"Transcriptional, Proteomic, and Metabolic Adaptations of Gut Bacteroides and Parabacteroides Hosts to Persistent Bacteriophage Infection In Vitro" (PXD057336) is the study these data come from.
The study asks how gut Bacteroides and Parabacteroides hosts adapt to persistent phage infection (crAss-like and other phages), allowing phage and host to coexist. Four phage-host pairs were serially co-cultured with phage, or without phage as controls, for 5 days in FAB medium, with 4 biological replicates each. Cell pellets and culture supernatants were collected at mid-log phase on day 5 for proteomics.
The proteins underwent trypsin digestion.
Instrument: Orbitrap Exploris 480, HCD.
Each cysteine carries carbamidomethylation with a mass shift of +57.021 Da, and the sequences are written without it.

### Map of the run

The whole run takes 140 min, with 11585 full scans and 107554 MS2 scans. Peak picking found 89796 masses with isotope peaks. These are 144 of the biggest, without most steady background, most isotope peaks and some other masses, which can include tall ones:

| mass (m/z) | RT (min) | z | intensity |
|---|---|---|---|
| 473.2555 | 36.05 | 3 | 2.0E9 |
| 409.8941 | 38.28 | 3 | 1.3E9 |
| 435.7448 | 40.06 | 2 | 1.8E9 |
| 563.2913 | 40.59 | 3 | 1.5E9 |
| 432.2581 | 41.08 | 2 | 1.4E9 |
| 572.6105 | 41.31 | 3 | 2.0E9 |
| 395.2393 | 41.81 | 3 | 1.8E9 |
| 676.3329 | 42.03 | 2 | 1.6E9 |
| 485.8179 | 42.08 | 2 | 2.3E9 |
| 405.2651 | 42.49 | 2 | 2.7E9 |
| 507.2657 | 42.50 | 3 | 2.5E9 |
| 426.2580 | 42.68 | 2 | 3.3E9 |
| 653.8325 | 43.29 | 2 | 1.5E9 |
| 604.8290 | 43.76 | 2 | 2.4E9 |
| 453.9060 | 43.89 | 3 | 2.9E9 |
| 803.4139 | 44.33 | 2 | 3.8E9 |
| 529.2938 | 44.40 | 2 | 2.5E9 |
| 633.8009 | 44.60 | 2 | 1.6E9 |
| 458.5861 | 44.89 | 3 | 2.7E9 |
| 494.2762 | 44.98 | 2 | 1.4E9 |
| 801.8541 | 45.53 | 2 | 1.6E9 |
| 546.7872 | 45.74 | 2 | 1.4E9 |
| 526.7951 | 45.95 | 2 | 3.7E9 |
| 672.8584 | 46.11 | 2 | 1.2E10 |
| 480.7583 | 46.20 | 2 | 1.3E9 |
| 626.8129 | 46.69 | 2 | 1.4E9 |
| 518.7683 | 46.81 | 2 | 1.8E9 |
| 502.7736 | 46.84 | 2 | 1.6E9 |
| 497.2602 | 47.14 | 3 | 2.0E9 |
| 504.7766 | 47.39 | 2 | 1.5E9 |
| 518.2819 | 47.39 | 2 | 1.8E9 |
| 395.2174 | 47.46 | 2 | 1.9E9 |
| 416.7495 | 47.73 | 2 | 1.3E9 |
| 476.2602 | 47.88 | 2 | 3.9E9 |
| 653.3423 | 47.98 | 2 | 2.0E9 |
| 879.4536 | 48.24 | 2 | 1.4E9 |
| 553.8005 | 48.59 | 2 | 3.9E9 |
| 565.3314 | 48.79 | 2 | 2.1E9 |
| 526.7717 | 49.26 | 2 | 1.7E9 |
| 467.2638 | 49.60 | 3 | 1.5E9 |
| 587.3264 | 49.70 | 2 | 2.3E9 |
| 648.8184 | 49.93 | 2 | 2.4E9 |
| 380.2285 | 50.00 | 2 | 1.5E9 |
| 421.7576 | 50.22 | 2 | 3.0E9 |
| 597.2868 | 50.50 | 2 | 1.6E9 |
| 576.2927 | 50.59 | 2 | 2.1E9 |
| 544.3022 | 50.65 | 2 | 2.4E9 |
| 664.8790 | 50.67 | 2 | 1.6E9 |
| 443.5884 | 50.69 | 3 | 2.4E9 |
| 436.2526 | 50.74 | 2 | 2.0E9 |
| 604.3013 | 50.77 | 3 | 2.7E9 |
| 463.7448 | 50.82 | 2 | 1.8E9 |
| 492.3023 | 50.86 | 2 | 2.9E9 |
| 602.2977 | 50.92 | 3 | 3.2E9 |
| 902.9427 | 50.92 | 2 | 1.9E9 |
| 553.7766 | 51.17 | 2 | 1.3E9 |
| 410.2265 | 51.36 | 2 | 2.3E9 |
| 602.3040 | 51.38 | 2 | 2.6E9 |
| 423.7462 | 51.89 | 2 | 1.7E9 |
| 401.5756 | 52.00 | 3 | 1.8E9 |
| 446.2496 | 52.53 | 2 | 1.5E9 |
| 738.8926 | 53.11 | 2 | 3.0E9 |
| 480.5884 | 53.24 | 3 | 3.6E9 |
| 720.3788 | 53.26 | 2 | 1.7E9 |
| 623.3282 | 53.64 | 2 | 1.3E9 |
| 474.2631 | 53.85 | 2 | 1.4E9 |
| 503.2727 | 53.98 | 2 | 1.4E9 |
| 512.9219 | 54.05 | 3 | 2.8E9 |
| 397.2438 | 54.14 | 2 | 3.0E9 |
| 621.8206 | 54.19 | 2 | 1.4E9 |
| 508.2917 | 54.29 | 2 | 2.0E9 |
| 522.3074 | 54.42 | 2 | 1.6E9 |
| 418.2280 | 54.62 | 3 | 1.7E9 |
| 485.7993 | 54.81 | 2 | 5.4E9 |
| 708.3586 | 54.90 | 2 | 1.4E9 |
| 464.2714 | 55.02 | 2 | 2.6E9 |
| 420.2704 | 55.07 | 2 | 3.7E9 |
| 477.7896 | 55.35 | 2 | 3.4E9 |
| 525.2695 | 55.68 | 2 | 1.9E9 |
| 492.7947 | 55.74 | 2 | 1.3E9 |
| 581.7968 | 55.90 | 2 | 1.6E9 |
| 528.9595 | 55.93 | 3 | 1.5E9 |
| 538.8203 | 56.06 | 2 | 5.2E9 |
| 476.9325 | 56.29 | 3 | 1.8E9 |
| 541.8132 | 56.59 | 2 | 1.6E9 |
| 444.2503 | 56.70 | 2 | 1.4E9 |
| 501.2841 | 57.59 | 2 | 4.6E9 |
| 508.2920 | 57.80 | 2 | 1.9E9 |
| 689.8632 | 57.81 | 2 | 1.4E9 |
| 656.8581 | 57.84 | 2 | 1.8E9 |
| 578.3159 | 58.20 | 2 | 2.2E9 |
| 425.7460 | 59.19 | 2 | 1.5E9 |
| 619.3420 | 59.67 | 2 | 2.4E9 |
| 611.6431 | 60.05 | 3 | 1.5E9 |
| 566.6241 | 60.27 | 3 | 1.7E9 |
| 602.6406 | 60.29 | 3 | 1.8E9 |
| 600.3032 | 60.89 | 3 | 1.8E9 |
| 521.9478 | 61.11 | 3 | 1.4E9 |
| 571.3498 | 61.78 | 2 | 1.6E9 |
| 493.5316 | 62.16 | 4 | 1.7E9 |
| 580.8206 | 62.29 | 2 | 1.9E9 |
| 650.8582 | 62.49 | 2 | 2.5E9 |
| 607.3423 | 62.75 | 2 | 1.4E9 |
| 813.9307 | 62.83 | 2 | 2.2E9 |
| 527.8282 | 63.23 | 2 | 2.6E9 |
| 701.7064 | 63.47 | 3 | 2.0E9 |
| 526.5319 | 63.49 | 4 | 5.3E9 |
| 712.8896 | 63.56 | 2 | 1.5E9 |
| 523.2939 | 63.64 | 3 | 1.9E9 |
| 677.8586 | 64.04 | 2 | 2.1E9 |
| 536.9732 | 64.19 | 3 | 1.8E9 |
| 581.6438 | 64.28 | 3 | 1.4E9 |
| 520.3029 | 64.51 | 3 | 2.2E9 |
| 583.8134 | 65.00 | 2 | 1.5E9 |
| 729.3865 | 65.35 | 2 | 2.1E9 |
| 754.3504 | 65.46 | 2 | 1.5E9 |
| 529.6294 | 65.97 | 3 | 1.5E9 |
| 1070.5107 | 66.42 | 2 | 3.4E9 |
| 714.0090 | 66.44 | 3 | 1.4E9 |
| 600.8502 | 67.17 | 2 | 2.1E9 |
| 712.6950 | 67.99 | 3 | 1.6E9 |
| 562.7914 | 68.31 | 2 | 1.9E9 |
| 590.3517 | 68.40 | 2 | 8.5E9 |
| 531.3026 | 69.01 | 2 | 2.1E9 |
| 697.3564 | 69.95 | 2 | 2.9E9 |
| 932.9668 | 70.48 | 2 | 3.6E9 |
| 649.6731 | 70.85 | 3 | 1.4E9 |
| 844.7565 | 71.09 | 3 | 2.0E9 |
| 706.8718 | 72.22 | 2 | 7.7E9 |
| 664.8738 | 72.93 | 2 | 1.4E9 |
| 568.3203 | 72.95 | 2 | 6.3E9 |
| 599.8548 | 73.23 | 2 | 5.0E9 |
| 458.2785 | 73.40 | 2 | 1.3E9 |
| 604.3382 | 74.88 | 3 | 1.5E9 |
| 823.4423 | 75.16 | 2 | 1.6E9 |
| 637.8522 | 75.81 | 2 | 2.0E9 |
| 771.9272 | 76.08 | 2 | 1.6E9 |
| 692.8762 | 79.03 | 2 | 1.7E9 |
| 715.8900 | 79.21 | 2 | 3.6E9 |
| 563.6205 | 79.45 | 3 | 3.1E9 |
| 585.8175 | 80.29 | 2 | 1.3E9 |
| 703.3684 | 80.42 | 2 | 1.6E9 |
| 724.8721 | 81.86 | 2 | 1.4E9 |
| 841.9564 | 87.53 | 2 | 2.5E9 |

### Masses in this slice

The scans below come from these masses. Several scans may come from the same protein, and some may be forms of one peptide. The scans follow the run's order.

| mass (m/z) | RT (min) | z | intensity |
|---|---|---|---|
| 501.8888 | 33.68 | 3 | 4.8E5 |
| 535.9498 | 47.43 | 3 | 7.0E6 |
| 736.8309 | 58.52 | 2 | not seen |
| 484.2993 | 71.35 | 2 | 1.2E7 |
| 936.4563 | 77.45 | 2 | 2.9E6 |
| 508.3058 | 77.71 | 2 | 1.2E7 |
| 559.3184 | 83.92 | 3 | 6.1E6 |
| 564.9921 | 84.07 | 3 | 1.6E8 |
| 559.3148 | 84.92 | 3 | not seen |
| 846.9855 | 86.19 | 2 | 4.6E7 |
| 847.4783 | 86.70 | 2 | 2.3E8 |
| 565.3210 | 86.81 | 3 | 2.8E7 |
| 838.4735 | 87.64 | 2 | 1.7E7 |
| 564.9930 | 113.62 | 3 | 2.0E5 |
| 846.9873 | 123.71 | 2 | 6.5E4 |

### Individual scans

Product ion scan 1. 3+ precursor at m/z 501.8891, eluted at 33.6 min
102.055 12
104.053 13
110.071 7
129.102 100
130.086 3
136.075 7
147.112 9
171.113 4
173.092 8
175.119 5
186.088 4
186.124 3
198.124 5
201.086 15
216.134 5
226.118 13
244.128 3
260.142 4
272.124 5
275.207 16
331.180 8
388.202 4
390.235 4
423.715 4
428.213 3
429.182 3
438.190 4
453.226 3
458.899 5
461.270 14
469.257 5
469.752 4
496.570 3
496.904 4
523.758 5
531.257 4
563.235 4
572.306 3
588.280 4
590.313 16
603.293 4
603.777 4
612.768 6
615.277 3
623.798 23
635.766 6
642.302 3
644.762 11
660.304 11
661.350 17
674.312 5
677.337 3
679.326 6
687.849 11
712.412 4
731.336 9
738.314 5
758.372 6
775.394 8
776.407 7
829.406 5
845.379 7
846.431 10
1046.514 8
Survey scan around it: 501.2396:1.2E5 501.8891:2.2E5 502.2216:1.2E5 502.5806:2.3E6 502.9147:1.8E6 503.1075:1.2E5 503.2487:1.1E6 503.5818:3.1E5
Peak annotations:
- y1, 175.12
- y6, 738.31
- y7++, 438.19
- y9++, 563.24
- y10++, 644.76
- b2, 216.13
- y6-CH4SO, 674.31
- y7-H2O++, 429.18
- y10-CH4SO++, 612.77
- y10-H2O++, 635.77
- b2-H2O, 198.12
- Imm-E, 102.06
- Imm-M, 104.05
- Imm-H, 110.07
- Imm-Y, 136.08
Top candidate: SKYSYHTEAM(ox)DR, fairly high
From: [FeFe] hydrogenase H-cluster radical SAM maturase HydG (hydG, A0A412PAZ8, Bacteroides intestinalis)

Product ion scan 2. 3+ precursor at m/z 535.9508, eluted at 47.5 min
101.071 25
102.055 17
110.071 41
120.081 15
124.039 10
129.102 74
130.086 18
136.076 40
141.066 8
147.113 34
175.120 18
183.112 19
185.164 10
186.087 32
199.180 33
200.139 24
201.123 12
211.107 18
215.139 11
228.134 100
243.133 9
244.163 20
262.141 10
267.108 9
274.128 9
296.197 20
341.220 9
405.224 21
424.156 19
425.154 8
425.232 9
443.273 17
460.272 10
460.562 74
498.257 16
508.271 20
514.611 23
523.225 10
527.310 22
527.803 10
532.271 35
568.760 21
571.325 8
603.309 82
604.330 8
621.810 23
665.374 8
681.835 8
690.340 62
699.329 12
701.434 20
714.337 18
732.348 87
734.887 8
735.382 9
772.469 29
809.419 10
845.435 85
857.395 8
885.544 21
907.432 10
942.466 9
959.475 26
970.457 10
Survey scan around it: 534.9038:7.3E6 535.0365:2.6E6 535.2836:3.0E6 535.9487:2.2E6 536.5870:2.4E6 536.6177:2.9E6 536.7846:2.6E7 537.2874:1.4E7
Peak annotations:
- y1, 147.11
- y2, 244.16
- y4++, 228.13
- y10++, 621.81
- y11++, 690.34
- y11+++, 460.56
- y12+++, 498.26
- y1-H2O, 129.10
- y1-NH3, 130.09
- a2, 199.18
- Imm-E, 102.06
- Imm-H, 110.07
Top candidate: LIHEEMERIPNPK, fairly high
From: [FeFe] hydrogenase H-cluster radical SAM maturase HydG (hydG, A0A412PAZ8, Bacteroides intestinalis)
Probable co-eluting peptide: LNIEAGGGVDK, charge 2, m/z 536.78; its peaks: y2 262.14, b3 341.22, y6 532.27, y7 603.31, y8 732.35, y9 845.44, y10 959.48

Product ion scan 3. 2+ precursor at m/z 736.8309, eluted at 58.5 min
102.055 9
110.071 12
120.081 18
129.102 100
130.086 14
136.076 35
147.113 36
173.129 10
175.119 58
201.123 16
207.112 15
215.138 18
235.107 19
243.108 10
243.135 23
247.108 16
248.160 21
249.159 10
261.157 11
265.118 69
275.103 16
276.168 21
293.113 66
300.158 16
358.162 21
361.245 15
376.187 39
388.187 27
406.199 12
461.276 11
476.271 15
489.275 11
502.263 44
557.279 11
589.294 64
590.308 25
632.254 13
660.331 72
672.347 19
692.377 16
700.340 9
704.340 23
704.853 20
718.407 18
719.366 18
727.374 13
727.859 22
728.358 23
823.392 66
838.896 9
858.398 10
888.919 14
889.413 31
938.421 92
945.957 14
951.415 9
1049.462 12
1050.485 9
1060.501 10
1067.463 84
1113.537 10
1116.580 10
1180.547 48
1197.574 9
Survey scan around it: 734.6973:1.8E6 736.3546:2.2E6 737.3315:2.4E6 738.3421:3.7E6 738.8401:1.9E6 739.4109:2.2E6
Peak annotations:
- y1, 175.12
- y2, 276.17
- y4, 502.26
- y5, 589.29
- y6, 660.33
- y7, 823.39
- y8, 938.42
- y9, 1067.46
- y10, 1180.55
- b2, 293.11
- b3, 406.20
- y9-H2O, 1049.46
- b2-H2O, 275.10
- b3-H2O, 388.19
- b5-H2O, 632.25
- a1, 102.06
- a2, 265.12
- YA-CO internal, 207.11
- LE-CO internal, 215.14
- YA internal, 235.11
- LE internal, 243.14
- LED internal, 358.16
- Imm-Y, 136.08
Top candidate: EYLEDYASPETR, high
From: [FeFe] hydrogenase H-cluster radical SAM maturase HydG (hydG, A0A412PAZ8, Bacteroides intestinalis)

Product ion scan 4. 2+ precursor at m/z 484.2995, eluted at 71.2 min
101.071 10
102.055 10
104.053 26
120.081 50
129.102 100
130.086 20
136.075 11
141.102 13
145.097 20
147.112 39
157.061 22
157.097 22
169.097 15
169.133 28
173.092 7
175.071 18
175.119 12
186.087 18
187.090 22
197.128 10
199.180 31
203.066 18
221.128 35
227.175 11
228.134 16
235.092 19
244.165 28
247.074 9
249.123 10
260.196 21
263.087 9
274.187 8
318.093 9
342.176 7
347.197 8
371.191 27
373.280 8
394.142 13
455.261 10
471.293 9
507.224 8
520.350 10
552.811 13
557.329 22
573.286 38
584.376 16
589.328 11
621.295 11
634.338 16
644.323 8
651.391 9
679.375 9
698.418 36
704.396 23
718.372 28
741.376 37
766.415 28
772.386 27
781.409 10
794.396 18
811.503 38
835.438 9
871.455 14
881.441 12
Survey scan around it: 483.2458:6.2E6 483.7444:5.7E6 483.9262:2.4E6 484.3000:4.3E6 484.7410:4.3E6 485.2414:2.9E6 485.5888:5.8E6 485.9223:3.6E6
Peak annotations:
- y1, 147.11
- y2, 244.17
- y4, 471.29
- y5, 584.38
- y6, 698.42
- y7, 811.50
- b2, 157.10
- y1-NH3, 130.09
- a2, 129.10
- NIN internal, 342.18
- LNIN internal, 455.26
Top candidate: GVLNINLPK, high
From: Hsp20/alpha crystallin family protein (HMPREF2531_04983, A0A139KQ06, Bacteroides intestinalis)

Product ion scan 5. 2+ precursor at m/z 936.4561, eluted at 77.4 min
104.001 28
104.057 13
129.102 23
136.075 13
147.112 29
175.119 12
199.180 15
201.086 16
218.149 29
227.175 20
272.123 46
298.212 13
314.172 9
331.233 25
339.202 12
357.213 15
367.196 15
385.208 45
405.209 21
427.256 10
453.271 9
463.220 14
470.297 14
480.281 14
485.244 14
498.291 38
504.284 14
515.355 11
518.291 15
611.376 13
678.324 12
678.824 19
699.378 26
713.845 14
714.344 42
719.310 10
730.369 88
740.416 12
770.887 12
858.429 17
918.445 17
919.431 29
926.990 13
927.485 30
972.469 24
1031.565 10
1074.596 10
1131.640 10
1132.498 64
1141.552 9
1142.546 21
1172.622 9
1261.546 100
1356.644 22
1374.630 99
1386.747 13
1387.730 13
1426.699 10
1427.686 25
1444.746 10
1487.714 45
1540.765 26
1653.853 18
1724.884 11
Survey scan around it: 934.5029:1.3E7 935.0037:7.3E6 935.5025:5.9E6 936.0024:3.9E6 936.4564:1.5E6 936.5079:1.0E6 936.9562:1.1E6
Peak annotations:
- y1, 175.12
- y3, 405.21
- y4, 518.29
- y6, 730.37
- y7, 858.43
- y8, 972.47
- y9, 1132.50
- y10, 1261.55
- y11, 1374.63
- y12, 1487.71
- b2, 201.09
- b3, 272.12
- b4, 385.21
- b5, 498.29
- b6, 611.38
- b7, 740.42
- b10, 1142.55
- b4-H2O, 367.20
- b5-H2O, 480.28
- a4, 357.21
- a5, 470.30
- LL-CO internal, 199.18
- LL internal, 227.18
- ALL internal, 298.21
Top candidate: EAALLLECNQPDLTER, high
From: [FeFe] hydrogenase H-cluster radical SAM maturase HydG (hydG, A0A412PAZ8, Bacteroides intestinalis)
Probable co-eluting peptide: NRVDLTPETDVDAILAK, charge 2, m/z 935.50; its peaks: y1 147.11, y2 218.15, y3 331.23, b4 485.24, y5 515.36, b6 699.38, b10 1141.55

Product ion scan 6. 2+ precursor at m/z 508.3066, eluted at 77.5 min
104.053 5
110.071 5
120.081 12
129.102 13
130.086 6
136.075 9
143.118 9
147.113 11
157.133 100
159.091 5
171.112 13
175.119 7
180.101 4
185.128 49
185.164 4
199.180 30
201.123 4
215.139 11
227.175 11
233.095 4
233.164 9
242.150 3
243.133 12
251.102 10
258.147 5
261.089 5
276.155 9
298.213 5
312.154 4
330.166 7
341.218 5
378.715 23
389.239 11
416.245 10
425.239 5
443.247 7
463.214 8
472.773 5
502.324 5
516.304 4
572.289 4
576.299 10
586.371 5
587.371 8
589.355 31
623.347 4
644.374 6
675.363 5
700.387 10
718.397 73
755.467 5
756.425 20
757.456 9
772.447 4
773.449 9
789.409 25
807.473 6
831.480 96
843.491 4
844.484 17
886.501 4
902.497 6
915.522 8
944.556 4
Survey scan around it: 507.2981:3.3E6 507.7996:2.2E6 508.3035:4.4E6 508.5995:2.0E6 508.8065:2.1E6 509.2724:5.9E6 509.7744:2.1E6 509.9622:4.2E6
Peak annotations:
- y1, 147.11
- y2, 276.16
- y3, 389.24
- y4, 502.32
- y5, 589.36
- y6, 718.40
- y7, 831.48
- y7++, 416.25
- y8, 944.56
- b2, 185.13
- b3, 298.21
- y1-H2O, 129.10
- y1-NH3, 130.09
- y2-H2O, 258.15
- y6-H2O, 700.39
- a2, 157.13
- LI-CO internal, 199.18
- SL internal, 201.12
- IE-CO internal, 215.14
- LI internal, 227.18
- IE internal, 243.13
- IES-H2O internal, 312.15
- IES internal, 330.17
- LIES internal, 443.25
Top candidate: ALIESLLEK, medium; else ALIESLIEK, very low
Leucine and isoleucine cannot be told apart here.
From: [FeFe] hydrogenase H-cluster radical SAM maturase HydG (hydG, A0A412PAZ8, Bacteroides intestinalis)

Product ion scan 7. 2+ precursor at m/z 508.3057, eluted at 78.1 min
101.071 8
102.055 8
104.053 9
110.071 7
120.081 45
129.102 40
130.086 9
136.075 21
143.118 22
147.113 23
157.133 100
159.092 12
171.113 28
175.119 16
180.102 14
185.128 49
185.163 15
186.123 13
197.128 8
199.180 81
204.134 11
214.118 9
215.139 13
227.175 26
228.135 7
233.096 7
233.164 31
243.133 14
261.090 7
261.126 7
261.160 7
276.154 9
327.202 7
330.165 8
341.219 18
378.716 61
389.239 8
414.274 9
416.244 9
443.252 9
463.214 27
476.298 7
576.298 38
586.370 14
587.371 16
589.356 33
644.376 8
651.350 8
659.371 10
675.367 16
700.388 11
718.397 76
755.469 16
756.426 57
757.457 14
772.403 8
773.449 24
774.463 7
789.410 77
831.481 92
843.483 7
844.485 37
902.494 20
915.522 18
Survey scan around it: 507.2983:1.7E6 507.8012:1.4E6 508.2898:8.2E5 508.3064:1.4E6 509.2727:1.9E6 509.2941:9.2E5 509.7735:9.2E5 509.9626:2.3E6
Peak annotations:
- y1, 147.11
- y2, 276.15
- y3, 389.24
- y5, 589.36
- y6, 718.40
- y7, 831.48
- y7++, 416.24
- b2, 185.13
- y1-H2O, 129.10
- y1-NH3, 130.09
- y6-H2O, 700.39
- a2, 157.13
- IES internal, 330.17
- LIES internal, 443.25
- Imm-E, 102.06
Top candidate: ALIESLLEK, medium; else ALIESLIEK, very low
Leucine and isoleucine cannot be told apart here.
From: [FeFe] hydrogenase H-cluster radical SAM maturase HydG (hydG, A0A412PAZ8, Bacteroides intestinalis)
Probable co-eluting peptide: IINVLGSDGK, charge 2, m/z 508.29; its peaks: y2 204.13, b2 227.18, b3 341.22, y5 463.21, y6 576.30, y7 675.37, y8 789.41, y9 902.49

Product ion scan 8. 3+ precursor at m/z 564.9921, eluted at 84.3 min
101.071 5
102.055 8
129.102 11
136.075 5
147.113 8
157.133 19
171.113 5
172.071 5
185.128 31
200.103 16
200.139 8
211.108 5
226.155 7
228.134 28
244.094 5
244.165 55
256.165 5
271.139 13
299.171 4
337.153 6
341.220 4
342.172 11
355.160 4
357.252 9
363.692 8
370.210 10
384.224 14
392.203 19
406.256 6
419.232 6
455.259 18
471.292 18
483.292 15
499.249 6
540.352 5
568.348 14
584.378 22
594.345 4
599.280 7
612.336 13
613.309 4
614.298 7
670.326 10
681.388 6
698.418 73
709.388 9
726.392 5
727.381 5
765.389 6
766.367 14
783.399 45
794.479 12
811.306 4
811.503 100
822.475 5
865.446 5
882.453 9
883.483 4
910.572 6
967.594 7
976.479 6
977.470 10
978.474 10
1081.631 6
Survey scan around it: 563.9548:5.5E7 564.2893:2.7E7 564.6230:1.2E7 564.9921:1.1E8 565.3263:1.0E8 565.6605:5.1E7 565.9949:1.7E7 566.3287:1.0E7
Against scan 4, the neutral mass is about 725.37 Da heavier. Shared peaks include scan 4's y1, y2, y4, y5, y6 and y7.
Peak annotations:
- y1, 147.11
- y2, 244.17
- y3, 357.25
- y4, 471.29
- y5, 584.38
- y6, 698.42
- y7, 811.50
- y7++, 406.26
- y8, 910.57
- y9, 967.59
- y10, 1081.63
- b2, 185.13
- b3, 256.17
- b4, 384.22
- b5, 483.29
- b6, 612.34
- b8, 783.40
- y1-H2O, 129.10
- y2-H2O, 226.16
- y6-NH3, 681.39
- y7-NH3, 794.48
- b8-H2O, 765.39
- b8-NH3, 766.37
- b9-NH3, 865.45
- a2, 157.13
- NG internal, 172.07
- AQ internal, 200.10
- QV-CO internal, 200.14
- QV internal, 228.13
- EN internal, 244.09
- AAQ internal, 271.14
- AQV internal, 299.17
- LNI internal, 341.22
- AAQV internal, 370.21
- LNIN internal, 455.26
- Imm-Q, 101.07
- Imm-E, 102.06
Top candidate: IAAQVENGVLNINLPK, high
From: Hsp20/alpha crystallin family protein (HMPREF2531_04983, A0A139KQ06, Bacteroides intestinalis)

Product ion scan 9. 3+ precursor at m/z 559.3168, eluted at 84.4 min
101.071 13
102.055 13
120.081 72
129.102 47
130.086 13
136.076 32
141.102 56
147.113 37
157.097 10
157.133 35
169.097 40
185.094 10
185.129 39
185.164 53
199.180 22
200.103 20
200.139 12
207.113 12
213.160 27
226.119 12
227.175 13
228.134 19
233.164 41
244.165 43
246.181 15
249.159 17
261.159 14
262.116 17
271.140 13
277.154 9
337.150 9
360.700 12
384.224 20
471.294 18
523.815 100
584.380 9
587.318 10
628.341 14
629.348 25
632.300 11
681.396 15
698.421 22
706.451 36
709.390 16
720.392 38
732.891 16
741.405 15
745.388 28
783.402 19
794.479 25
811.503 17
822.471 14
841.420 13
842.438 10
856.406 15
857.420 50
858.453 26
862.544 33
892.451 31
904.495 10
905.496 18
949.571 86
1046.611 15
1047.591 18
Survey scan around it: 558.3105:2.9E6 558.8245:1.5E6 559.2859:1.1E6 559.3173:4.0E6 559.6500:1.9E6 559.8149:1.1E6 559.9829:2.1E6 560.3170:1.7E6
Peak annotations: no assignments
Top candidate: unassigned

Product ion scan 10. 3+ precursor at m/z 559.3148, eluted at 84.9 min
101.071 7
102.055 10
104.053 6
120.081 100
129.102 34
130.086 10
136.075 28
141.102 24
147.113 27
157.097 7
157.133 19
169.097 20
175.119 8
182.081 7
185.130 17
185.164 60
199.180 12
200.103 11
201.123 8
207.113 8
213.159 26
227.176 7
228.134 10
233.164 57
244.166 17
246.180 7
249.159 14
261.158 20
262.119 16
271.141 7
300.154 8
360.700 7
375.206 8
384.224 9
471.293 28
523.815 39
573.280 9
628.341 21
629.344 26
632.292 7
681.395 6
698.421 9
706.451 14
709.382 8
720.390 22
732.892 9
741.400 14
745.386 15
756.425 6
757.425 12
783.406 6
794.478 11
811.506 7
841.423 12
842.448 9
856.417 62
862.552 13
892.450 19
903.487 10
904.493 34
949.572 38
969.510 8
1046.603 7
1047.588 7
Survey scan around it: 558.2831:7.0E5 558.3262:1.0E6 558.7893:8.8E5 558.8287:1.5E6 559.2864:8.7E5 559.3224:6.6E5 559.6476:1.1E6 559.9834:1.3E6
Peak annotations: no assignments
Top candidate: unidentified

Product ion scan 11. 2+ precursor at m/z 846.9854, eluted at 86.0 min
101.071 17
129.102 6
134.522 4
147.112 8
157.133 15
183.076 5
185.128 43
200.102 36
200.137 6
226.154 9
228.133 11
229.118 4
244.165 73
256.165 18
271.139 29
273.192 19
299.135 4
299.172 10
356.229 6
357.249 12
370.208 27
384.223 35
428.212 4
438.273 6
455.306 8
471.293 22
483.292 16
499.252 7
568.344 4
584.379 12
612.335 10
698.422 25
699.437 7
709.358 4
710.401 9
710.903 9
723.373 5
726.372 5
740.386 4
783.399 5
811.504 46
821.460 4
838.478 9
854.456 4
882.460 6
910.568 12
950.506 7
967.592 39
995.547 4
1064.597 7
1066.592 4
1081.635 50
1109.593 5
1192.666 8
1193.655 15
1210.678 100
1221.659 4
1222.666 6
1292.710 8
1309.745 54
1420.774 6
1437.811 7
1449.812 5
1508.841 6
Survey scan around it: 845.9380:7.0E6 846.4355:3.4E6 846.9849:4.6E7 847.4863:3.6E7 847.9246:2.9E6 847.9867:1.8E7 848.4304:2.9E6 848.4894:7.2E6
The same neutral mass as scan 8, at another charge, but 2 min later. Shared peaks include that scan's y3, y4, y5, y6, y7, y8, y9 and y10.
Peak annotations:
- y1, 147.11
- y2, 244.17
- y3, 357.25
- y4, 471.29
- y5, 584.38
- y6, 698.42
- y7, 811.50
- y8, 910.57
- y9, 967.59
- y10, 1081.64
- y11, 1210.68
- y12, 1309.75
- y13, 1437.81
- y14, 1508.84
- b2, 185.13
- b3, 256.17
- b4, 384.22
- b5, 483.29
- b6, 612.34
- b7, 726.37
- b8, 783.40
- b9, 882.46
- b10, 995.55
- b11, 1109.59
- b12, 1222.67
- b14, 1449.81
- y1-H2O, 129.10
- y2-H2O, 226.15
- y10-NH3, 1064.60
- y11-H2O, 1192.67
- y11-NH3, 1193.66
- y12-NH3, 1292.71
- y13-NH3, 1420.77
- y13-H2O++, 710.40
- b7-NH3, 709.36
- a2, 157.13
- a4, 356.23
- parent-NH3++, 838.48
- AQ internal, 200.10
- QV-CO internal, 200.14
- QV internal, 228.13
- VE internal, 229.12
- AAQ internal, 271.14
- AQV internal, 299.17
- AAQV internal, 370.21
- AQVE internal, 428.21
- INLP internal, 438.27
- Imm-Q, 101.07
- y13-H2O++ 13C, 710.90
Top candidate: IAAQVENGVLNINLPK, high
From: Hsp20/alpha crystallin family protein (HMPREF2531_04983, A0A139KQ06, Bacteroides intestinalis)

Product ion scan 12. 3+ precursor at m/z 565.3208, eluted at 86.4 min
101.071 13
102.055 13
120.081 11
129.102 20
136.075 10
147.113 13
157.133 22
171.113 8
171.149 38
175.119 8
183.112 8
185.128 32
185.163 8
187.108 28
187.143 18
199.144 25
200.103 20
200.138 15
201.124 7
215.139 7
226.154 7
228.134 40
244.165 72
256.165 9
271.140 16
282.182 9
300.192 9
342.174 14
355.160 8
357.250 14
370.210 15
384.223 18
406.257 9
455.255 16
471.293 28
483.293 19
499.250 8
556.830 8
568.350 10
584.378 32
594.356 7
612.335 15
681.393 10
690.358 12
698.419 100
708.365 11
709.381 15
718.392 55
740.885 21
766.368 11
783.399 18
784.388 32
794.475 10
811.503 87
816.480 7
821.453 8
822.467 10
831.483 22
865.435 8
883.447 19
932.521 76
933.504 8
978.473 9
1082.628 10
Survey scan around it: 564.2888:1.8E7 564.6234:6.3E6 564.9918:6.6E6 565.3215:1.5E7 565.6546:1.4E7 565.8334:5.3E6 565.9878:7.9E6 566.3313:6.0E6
Against scan 11, this peptide measures about 0.98 Da heavier. Shared peaks include scan 11's b6, y1, y2, y3, y4, y5, y6 and y7. Shifted by that mass: that scan's b8 to 784.39, b9 to 883.45, y10 to 1082.63.
Peak annotations:
- y1, 147.11
- y2, 244.17
- y3, 357.25
- y4, 471.29
- y5, 584.38
- y6, 698.42
- y7, 811.50
- y7++, 406.26
- y10, 1082.63
- b2, 185.13
- b3, 256.17
- b4, 384.22
- b5, 483.29
- b6, 612.34
- b8, 784.39
- b9, 883.45
- y1-H2O, 129.10
- y2-H2O, 226.15
- y6-NH3, 681.39
- y7-NH3, 794.48
- b8-H2O, 766.37
- b9-H2O, 865.44
- a2, 157.13
- AQ internal, 200.10
- QV-CO internal, 200.14
- QV internal, 228.13
- AAQ internal, 271.14
- AAQV internal, 370.21
- Imm-Q, 101.07
- Imm-E, 102.06
Top candidate: IAAQVEN(deam)GVLNINLPK, medium
From: Hsp20/alpha crystallin family protein (HMPREF2531_04983, A0A139KQ06, Bacteroides intestinalis), if the peptide is right

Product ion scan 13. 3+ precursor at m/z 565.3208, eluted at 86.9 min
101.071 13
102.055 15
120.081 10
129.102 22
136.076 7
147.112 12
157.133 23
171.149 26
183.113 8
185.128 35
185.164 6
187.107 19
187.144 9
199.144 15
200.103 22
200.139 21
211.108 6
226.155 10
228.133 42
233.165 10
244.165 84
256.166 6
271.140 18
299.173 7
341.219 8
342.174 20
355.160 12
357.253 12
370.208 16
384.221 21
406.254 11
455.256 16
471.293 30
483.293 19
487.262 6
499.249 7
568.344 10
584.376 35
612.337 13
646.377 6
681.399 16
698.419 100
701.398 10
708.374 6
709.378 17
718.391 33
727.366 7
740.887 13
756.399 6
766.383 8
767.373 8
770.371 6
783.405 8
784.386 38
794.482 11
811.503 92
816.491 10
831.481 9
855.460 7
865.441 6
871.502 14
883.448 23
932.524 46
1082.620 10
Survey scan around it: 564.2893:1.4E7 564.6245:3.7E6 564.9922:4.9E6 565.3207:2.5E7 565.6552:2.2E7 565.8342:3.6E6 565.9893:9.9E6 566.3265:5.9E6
Compared with scan 11, the neutral mass is about 0.98 Da heavier. Shared peaks include that scan's b6, y1, y2, y3, y4, y5, y6 and y7. Shifted by that mass: that scan's b7 to 727.37, b8 to 784.39, b9 to 883.45, y10 to 1082.62.
Peak annotations:
- y1, 147.11
- y2, 244.17
- y3, 357.25
- y4, 471.29
- y5, 584.38
- y6, 698.42
- y7, 811.50
- y7++, 406.25
- y10, 1082.62
- b2, 185.13
- b3, 256.17
- b4, 384.22
- b5, 483.29
- b6, 612.34
- b7, 727.37
- b8, 784.39
- b9, 883.45
- y1-H2O, 129.10
- y2-H2O, 226.16
- y6-NH3, 681.40
- y7-NH3, 794.48
- b8-H2O, 766.38
- b9-H2O, 865.44
- a2, 157.13
- a9, 855.46
- AQ internal, 200.10
- QV-CO internal, 200.14
- QV internal, 228.13
- AAQ internal, 271.14
- AQV internal, 299.17
- LNI internal, 341.22
- NIN internal, 342.17
- AAQV internal, 370.21
- Imm-Q, 101.07
- Imm-E, 102.06
Top candidate: IAAQVEN(deam)GVLNINLPK, high
From: Hsp20/alpha crystallin family protein (HMPREF2531_04983, A0A139KQ06, Bacteroides intestinalis)

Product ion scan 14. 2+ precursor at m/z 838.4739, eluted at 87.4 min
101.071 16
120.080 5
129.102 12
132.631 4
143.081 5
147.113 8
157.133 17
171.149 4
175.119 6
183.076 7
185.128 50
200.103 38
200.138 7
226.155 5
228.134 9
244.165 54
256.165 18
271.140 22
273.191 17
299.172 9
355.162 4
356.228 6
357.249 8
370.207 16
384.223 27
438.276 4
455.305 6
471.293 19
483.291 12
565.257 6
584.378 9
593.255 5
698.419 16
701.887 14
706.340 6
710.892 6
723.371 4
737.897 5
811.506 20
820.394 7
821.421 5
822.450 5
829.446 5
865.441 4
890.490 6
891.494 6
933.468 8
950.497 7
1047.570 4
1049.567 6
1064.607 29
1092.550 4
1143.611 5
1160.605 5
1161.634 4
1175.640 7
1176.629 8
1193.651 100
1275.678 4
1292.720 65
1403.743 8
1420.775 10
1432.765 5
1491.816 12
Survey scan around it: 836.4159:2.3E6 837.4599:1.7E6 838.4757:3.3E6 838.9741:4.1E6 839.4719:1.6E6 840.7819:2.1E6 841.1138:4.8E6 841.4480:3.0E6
Relative to scan 8, this peptide measures about 17.02 Da lighter. Recurring here: scan 8's b5, y1, y2, y3, y4, y5, y6 and y7. Moved by the same mass: scan 8's y10 to 1064.61.
Peak annotations:
- y1, 147.11
- y2, 244.17
- y3, 357.25
- y4, 471.29
- y5, 584.38
- y6, 698.42
- y7, 811.51
- y10, 1064.61
- y11, 1193.65
- y12, 1292.72
- y13, 1420.78
- y13++, 710.89
- y14, 1491.82
- b2, 185.13
- b3, 256.17
- b4, 384.22
- b5, 483.29
- b9, 865.44
- b14, 1432.77
- y1-H2O, 129.10
- y2-H2O, 226.16
- y11-H2O, 1175.64
- y11-NH3, 1176.63
- y13-NH3, 1403.74
- y13-H2O++, 701.89
- y14-NH3++, 737.90
- a2, 157.13
- a4, 356.23
- AA internal, 143.08
- AQ internal, 200.10
- QV-CO internal, 200.14
- QV internal, 228.13
- AAQ internal, 271.14
- AQV internal, 299.17
- AAQV internal, 370.21
- Imm-Q, 101.07
Top candidate: IAAQVEN(-nh3)GVLNINLPK, medium
From: Hsp20/alpha crystallin family protein (HMPREF2531_04983, A0A139KQ06, Bacteroides intestinalis), if the peptide is right

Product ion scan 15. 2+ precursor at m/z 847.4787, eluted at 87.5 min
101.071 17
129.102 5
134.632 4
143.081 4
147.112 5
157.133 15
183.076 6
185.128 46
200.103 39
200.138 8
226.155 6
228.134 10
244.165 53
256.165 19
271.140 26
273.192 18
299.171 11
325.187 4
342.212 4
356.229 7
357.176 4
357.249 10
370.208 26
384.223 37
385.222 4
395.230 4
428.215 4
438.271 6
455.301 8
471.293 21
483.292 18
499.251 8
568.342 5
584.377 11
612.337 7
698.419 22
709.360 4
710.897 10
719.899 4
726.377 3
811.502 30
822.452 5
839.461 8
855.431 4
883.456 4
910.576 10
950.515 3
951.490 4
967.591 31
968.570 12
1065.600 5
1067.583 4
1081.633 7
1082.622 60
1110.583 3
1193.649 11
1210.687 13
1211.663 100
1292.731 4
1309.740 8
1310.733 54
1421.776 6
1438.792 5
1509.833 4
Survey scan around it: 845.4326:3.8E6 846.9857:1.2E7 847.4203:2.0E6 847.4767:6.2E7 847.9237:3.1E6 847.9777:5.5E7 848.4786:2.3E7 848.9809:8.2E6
Same neutral mass as scan 13, in a different charge state. Shared peaks include that scan's y1, y2, y3, y4, y5, y6, y7 and y10.
Peak annotations:
- y1, 147.11
- y2, 244.17
- y3, 357.25
- y4, 471.29
- y5, 584.38
- y6, 698.42
- y7, 811.50
- y8, 910.58
- y9, 967.59
- y10, 1082.62
- y11, 1211.66
- y12, 1310.73
- y13, 1438.79
- y13++, 719.90
- y14, 1509.83
- b2, 185.13
- b3, 256.17
- b4, 384.22
- b5, 483.29
- b6, 612.34
- b9, 883.46
- b11, 1110.58
- y1-H2O, 129.10
- y2-H2O, 226.16
- y10-NH3, 1065.60
- y11-H2O, 1193.65
- y12-H2O, 1292.73
- y13-NH3, 1421.78
- y13-H2O++, 710.90
- a2, 157.13
- a4, 356.23
- a5, 455.30
- AA internal, 143.08
- AQ internal, 200.10
- QV-CO internal, 200.14
- QV internal, 228.13
- AAQ internal, 271.14
- AQV internal, 299.17
- NLP internal, 325.19
- QVE internal, 357.18
- AAQV internal, 370.21
- AQVE internal, 428.22
- INLP internal, 438.27
- Imm-Q, 101.07
Top candidate: IAAQVEN(deam)GVLNINLPK, fairly high
From: Hsp20/alpha crystallin family protein (HMPREF2531_04983, A0A139KQ06, Bacteroides intestinalis)

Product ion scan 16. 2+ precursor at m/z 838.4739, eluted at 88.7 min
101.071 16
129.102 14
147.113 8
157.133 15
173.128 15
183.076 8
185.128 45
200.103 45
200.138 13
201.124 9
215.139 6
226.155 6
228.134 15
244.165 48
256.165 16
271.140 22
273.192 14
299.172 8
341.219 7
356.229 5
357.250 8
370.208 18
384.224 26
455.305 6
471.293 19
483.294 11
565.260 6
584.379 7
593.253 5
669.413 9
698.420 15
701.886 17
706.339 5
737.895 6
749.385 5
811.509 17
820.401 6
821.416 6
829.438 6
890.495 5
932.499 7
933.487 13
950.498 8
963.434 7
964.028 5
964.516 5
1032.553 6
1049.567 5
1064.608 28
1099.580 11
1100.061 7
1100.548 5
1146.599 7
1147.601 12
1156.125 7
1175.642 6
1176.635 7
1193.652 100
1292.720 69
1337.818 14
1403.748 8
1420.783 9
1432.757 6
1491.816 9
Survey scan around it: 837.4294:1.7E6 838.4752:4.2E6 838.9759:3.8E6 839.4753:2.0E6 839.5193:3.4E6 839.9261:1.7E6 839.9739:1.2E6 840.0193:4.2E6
Relative to scan 8, this peptide measures about 17.02 Da lighter. The peaks in common include scan 8's b5, y1, y2, y3, y4, y5, y6 and y7. Shifted by that mass: that scan's y10 to 1064.61.
Peak annotations:
- y1, 147.11
- y2, 244.17
- y3, 357.25
- y4, 471.29
- y5, 584.38
- y6, 698.42
- y7, 811.51
- y10, 1064.61
- y11, 1193.65
- y12, 1292.72
- y13, 1420.78
- y14, 1491.82
- b2, 185.13
- b3, 256.17
- b4, 384.22
- b5, 483.29
- y1-H2O, 129.10
- y2-H2O, 226.16
- y11-H2O, 1175.64
- y11-NH3, 1176.64
- y13-NH3, 1403.75
- y13-H2O++, 701.89
- y14-NH3++, 737.90
- a2, 157.13
- a4, 356.23
- AQ internal, 200.10
- QV-CO internal, 200.14
- QV internal, 228.13
- AAQ internal, 271.14
- AQV internal, 299.17
- LNI internal, 341.22
- AAQV internal, 370.21
- Imm-Q, 101.07
Top candidate: IAAQVEN(-nh3)GVLNINLPK, medium
From: Hsp20/alpha crystallin family protein (HMPREF2531_04983, A0A139KQ06, Bacteroides intestinalis), if the peptide is right

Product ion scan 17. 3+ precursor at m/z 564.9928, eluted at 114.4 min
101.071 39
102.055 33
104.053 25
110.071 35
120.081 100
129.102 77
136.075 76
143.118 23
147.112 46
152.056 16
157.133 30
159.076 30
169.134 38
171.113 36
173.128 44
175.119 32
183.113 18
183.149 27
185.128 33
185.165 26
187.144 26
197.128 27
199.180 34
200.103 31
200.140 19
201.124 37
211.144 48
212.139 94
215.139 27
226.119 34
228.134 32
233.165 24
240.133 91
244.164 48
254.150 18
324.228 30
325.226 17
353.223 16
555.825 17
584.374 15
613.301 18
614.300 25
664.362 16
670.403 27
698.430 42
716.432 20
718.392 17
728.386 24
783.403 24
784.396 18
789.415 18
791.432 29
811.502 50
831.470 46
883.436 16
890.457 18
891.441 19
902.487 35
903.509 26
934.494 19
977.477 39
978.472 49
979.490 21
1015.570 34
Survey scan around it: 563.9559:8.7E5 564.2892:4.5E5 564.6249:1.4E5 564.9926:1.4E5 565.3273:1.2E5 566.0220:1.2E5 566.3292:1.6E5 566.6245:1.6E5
Same neutral mass as scan 11, in a different charge state, but 28 min later. Recurring here: scan 11's b2, b8, y1, y2, y5, y6 and y7.
Peak annotations:
- y1, 147.11
- y2, 244.16
- y5, 584.37
- y6, 698.43
- y7, 811.50
- b2, 185.13
- b8, 783.40
- y1-H2O, 129.10
- a2, 157.13
- Imm-Q, 101.07
- Imm-E, 102.06
Top candidate: IAAQVENGVLNINLPK, fairly high
From: Hsp20/alpha crystallin family protein (HMPREF2531_04983, A0A139KQ06, Bacteroides intestinalis)

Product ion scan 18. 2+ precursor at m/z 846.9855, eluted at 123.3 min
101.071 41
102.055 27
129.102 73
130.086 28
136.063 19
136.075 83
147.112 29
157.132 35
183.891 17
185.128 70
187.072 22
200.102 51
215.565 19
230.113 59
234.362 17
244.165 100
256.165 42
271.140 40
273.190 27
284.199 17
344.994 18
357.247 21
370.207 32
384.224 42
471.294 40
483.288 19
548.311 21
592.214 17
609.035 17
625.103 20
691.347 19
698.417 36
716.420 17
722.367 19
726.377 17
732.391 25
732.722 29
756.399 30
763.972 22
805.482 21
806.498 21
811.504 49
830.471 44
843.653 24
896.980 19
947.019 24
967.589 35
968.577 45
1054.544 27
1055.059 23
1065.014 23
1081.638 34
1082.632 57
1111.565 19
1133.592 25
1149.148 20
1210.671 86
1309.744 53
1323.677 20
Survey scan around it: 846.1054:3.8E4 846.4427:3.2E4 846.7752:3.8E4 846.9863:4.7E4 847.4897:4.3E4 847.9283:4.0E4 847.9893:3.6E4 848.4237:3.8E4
The same neutral mass as scan 17, at another charge, but 9 min later. Shared peaks include scan 17's b2, y1, y2, y6 and y7.
Peak annotations:
- y1, 147.11
- y2, 244.17
- y3, 357.25
- y4, 471.29
- y6, 698.42
- y7, 811.50
- y9, 967.59
- y10, 1081.64
- y11, 1210.67
- y12, 1309.74
- b2, 185.13
- b3, 256.17
- b4, 384.22
- b5, 483.29
- b7, 726.38
- y1-H2O, 129.10
- y1-NH3, 130.09
- a2, 157.13
- AAQ internal, 271.14
- AAQV internal, 370.21
- Imm-Q, 101.07
- Imm-E, 102.06
Top candidate: IAAQVENGVLNINLPK, high
From: Hsp20/alpha crystallin family protein (HMPREF2531_04983, A0A139KQ06, Bacteroides intestinalis)

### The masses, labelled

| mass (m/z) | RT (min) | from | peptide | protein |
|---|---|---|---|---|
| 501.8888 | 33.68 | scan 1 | SKYSYHTEAM(ox)DR | hydG |
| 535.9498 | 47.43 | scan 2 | LIHEEMERIPNPK | hydG |
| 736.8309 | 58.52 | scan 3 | EYLEDYASPETR | hydG |
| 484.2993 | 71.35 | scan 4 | GVLNINLPK | Hsp20/alpha crystallin family protein (A0A139KQ06) |
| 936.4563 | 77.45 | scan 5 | EAALLLECNQPDLTER | hydG |
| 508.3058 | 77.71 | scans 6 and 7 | ALIESLLEK (I or L uncertain) | hydG |
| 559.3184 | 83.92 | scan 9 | unlabelled | - |
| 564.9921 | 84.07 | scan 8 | IAAQVENGVLNINLPK | Hsp20/alpha crystallin family protein (A0A139KQ06) |
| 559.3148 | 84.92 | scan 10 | unlabelled | - |
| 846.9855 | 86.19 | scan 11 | IAAQVENGVLNINLPK | Hsp20/alpha crystallin family protein (A0A139KQ06) |
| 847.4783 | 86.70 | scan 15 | IAAQVEN(deam)GVLNINLPK | Hsp20/alpha crystallin family protein (A0A139KQ06) |
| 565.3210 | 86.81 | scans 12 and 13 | IAAQVEN(deam)GVLNINLPK | Hsp20/alpha crystallin family protein (A0A139KQ06) |
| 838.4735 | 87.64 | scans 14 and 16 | IAAQVEN(-nh3)GVLNINLPK (uncertain) | Hsp20/alpha crystallin family protein (A0A139KQ06), if the peptide is right |
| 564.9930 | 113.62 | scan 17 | IAAQVENGVLNINLPK | Hsp20/alpha crystallin family protein (A0A139KQ06) |
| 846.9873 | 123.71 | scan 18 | IAAQVENGVLNINLPK | Hsp20/alpha crystallin family protein (A0A139KQ06) |

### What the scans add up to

- Scans 1, 2, 3, 5, 6 and 7: 5 peptides of [FeFe] hydrogenase H-cluster radical SAM maturase HydG (hydG, A0A412PAZ8, Bacteroides intestinalis). These scans cover residues 33-41, 52-67, 218-229, 422-433 and 439-451 of its 472 residues.
- Scans 4, 8, 11, 13, 15, 17 and 18: 2 peptides of Hsp20/alpha crystallin family protein (HMPREF2531_04983, A0A139KQ06, Bacteroides intestinalis). These scans cover residues 111-126 of its 142 residues. Scans 12, 14 and 16 may belong here too.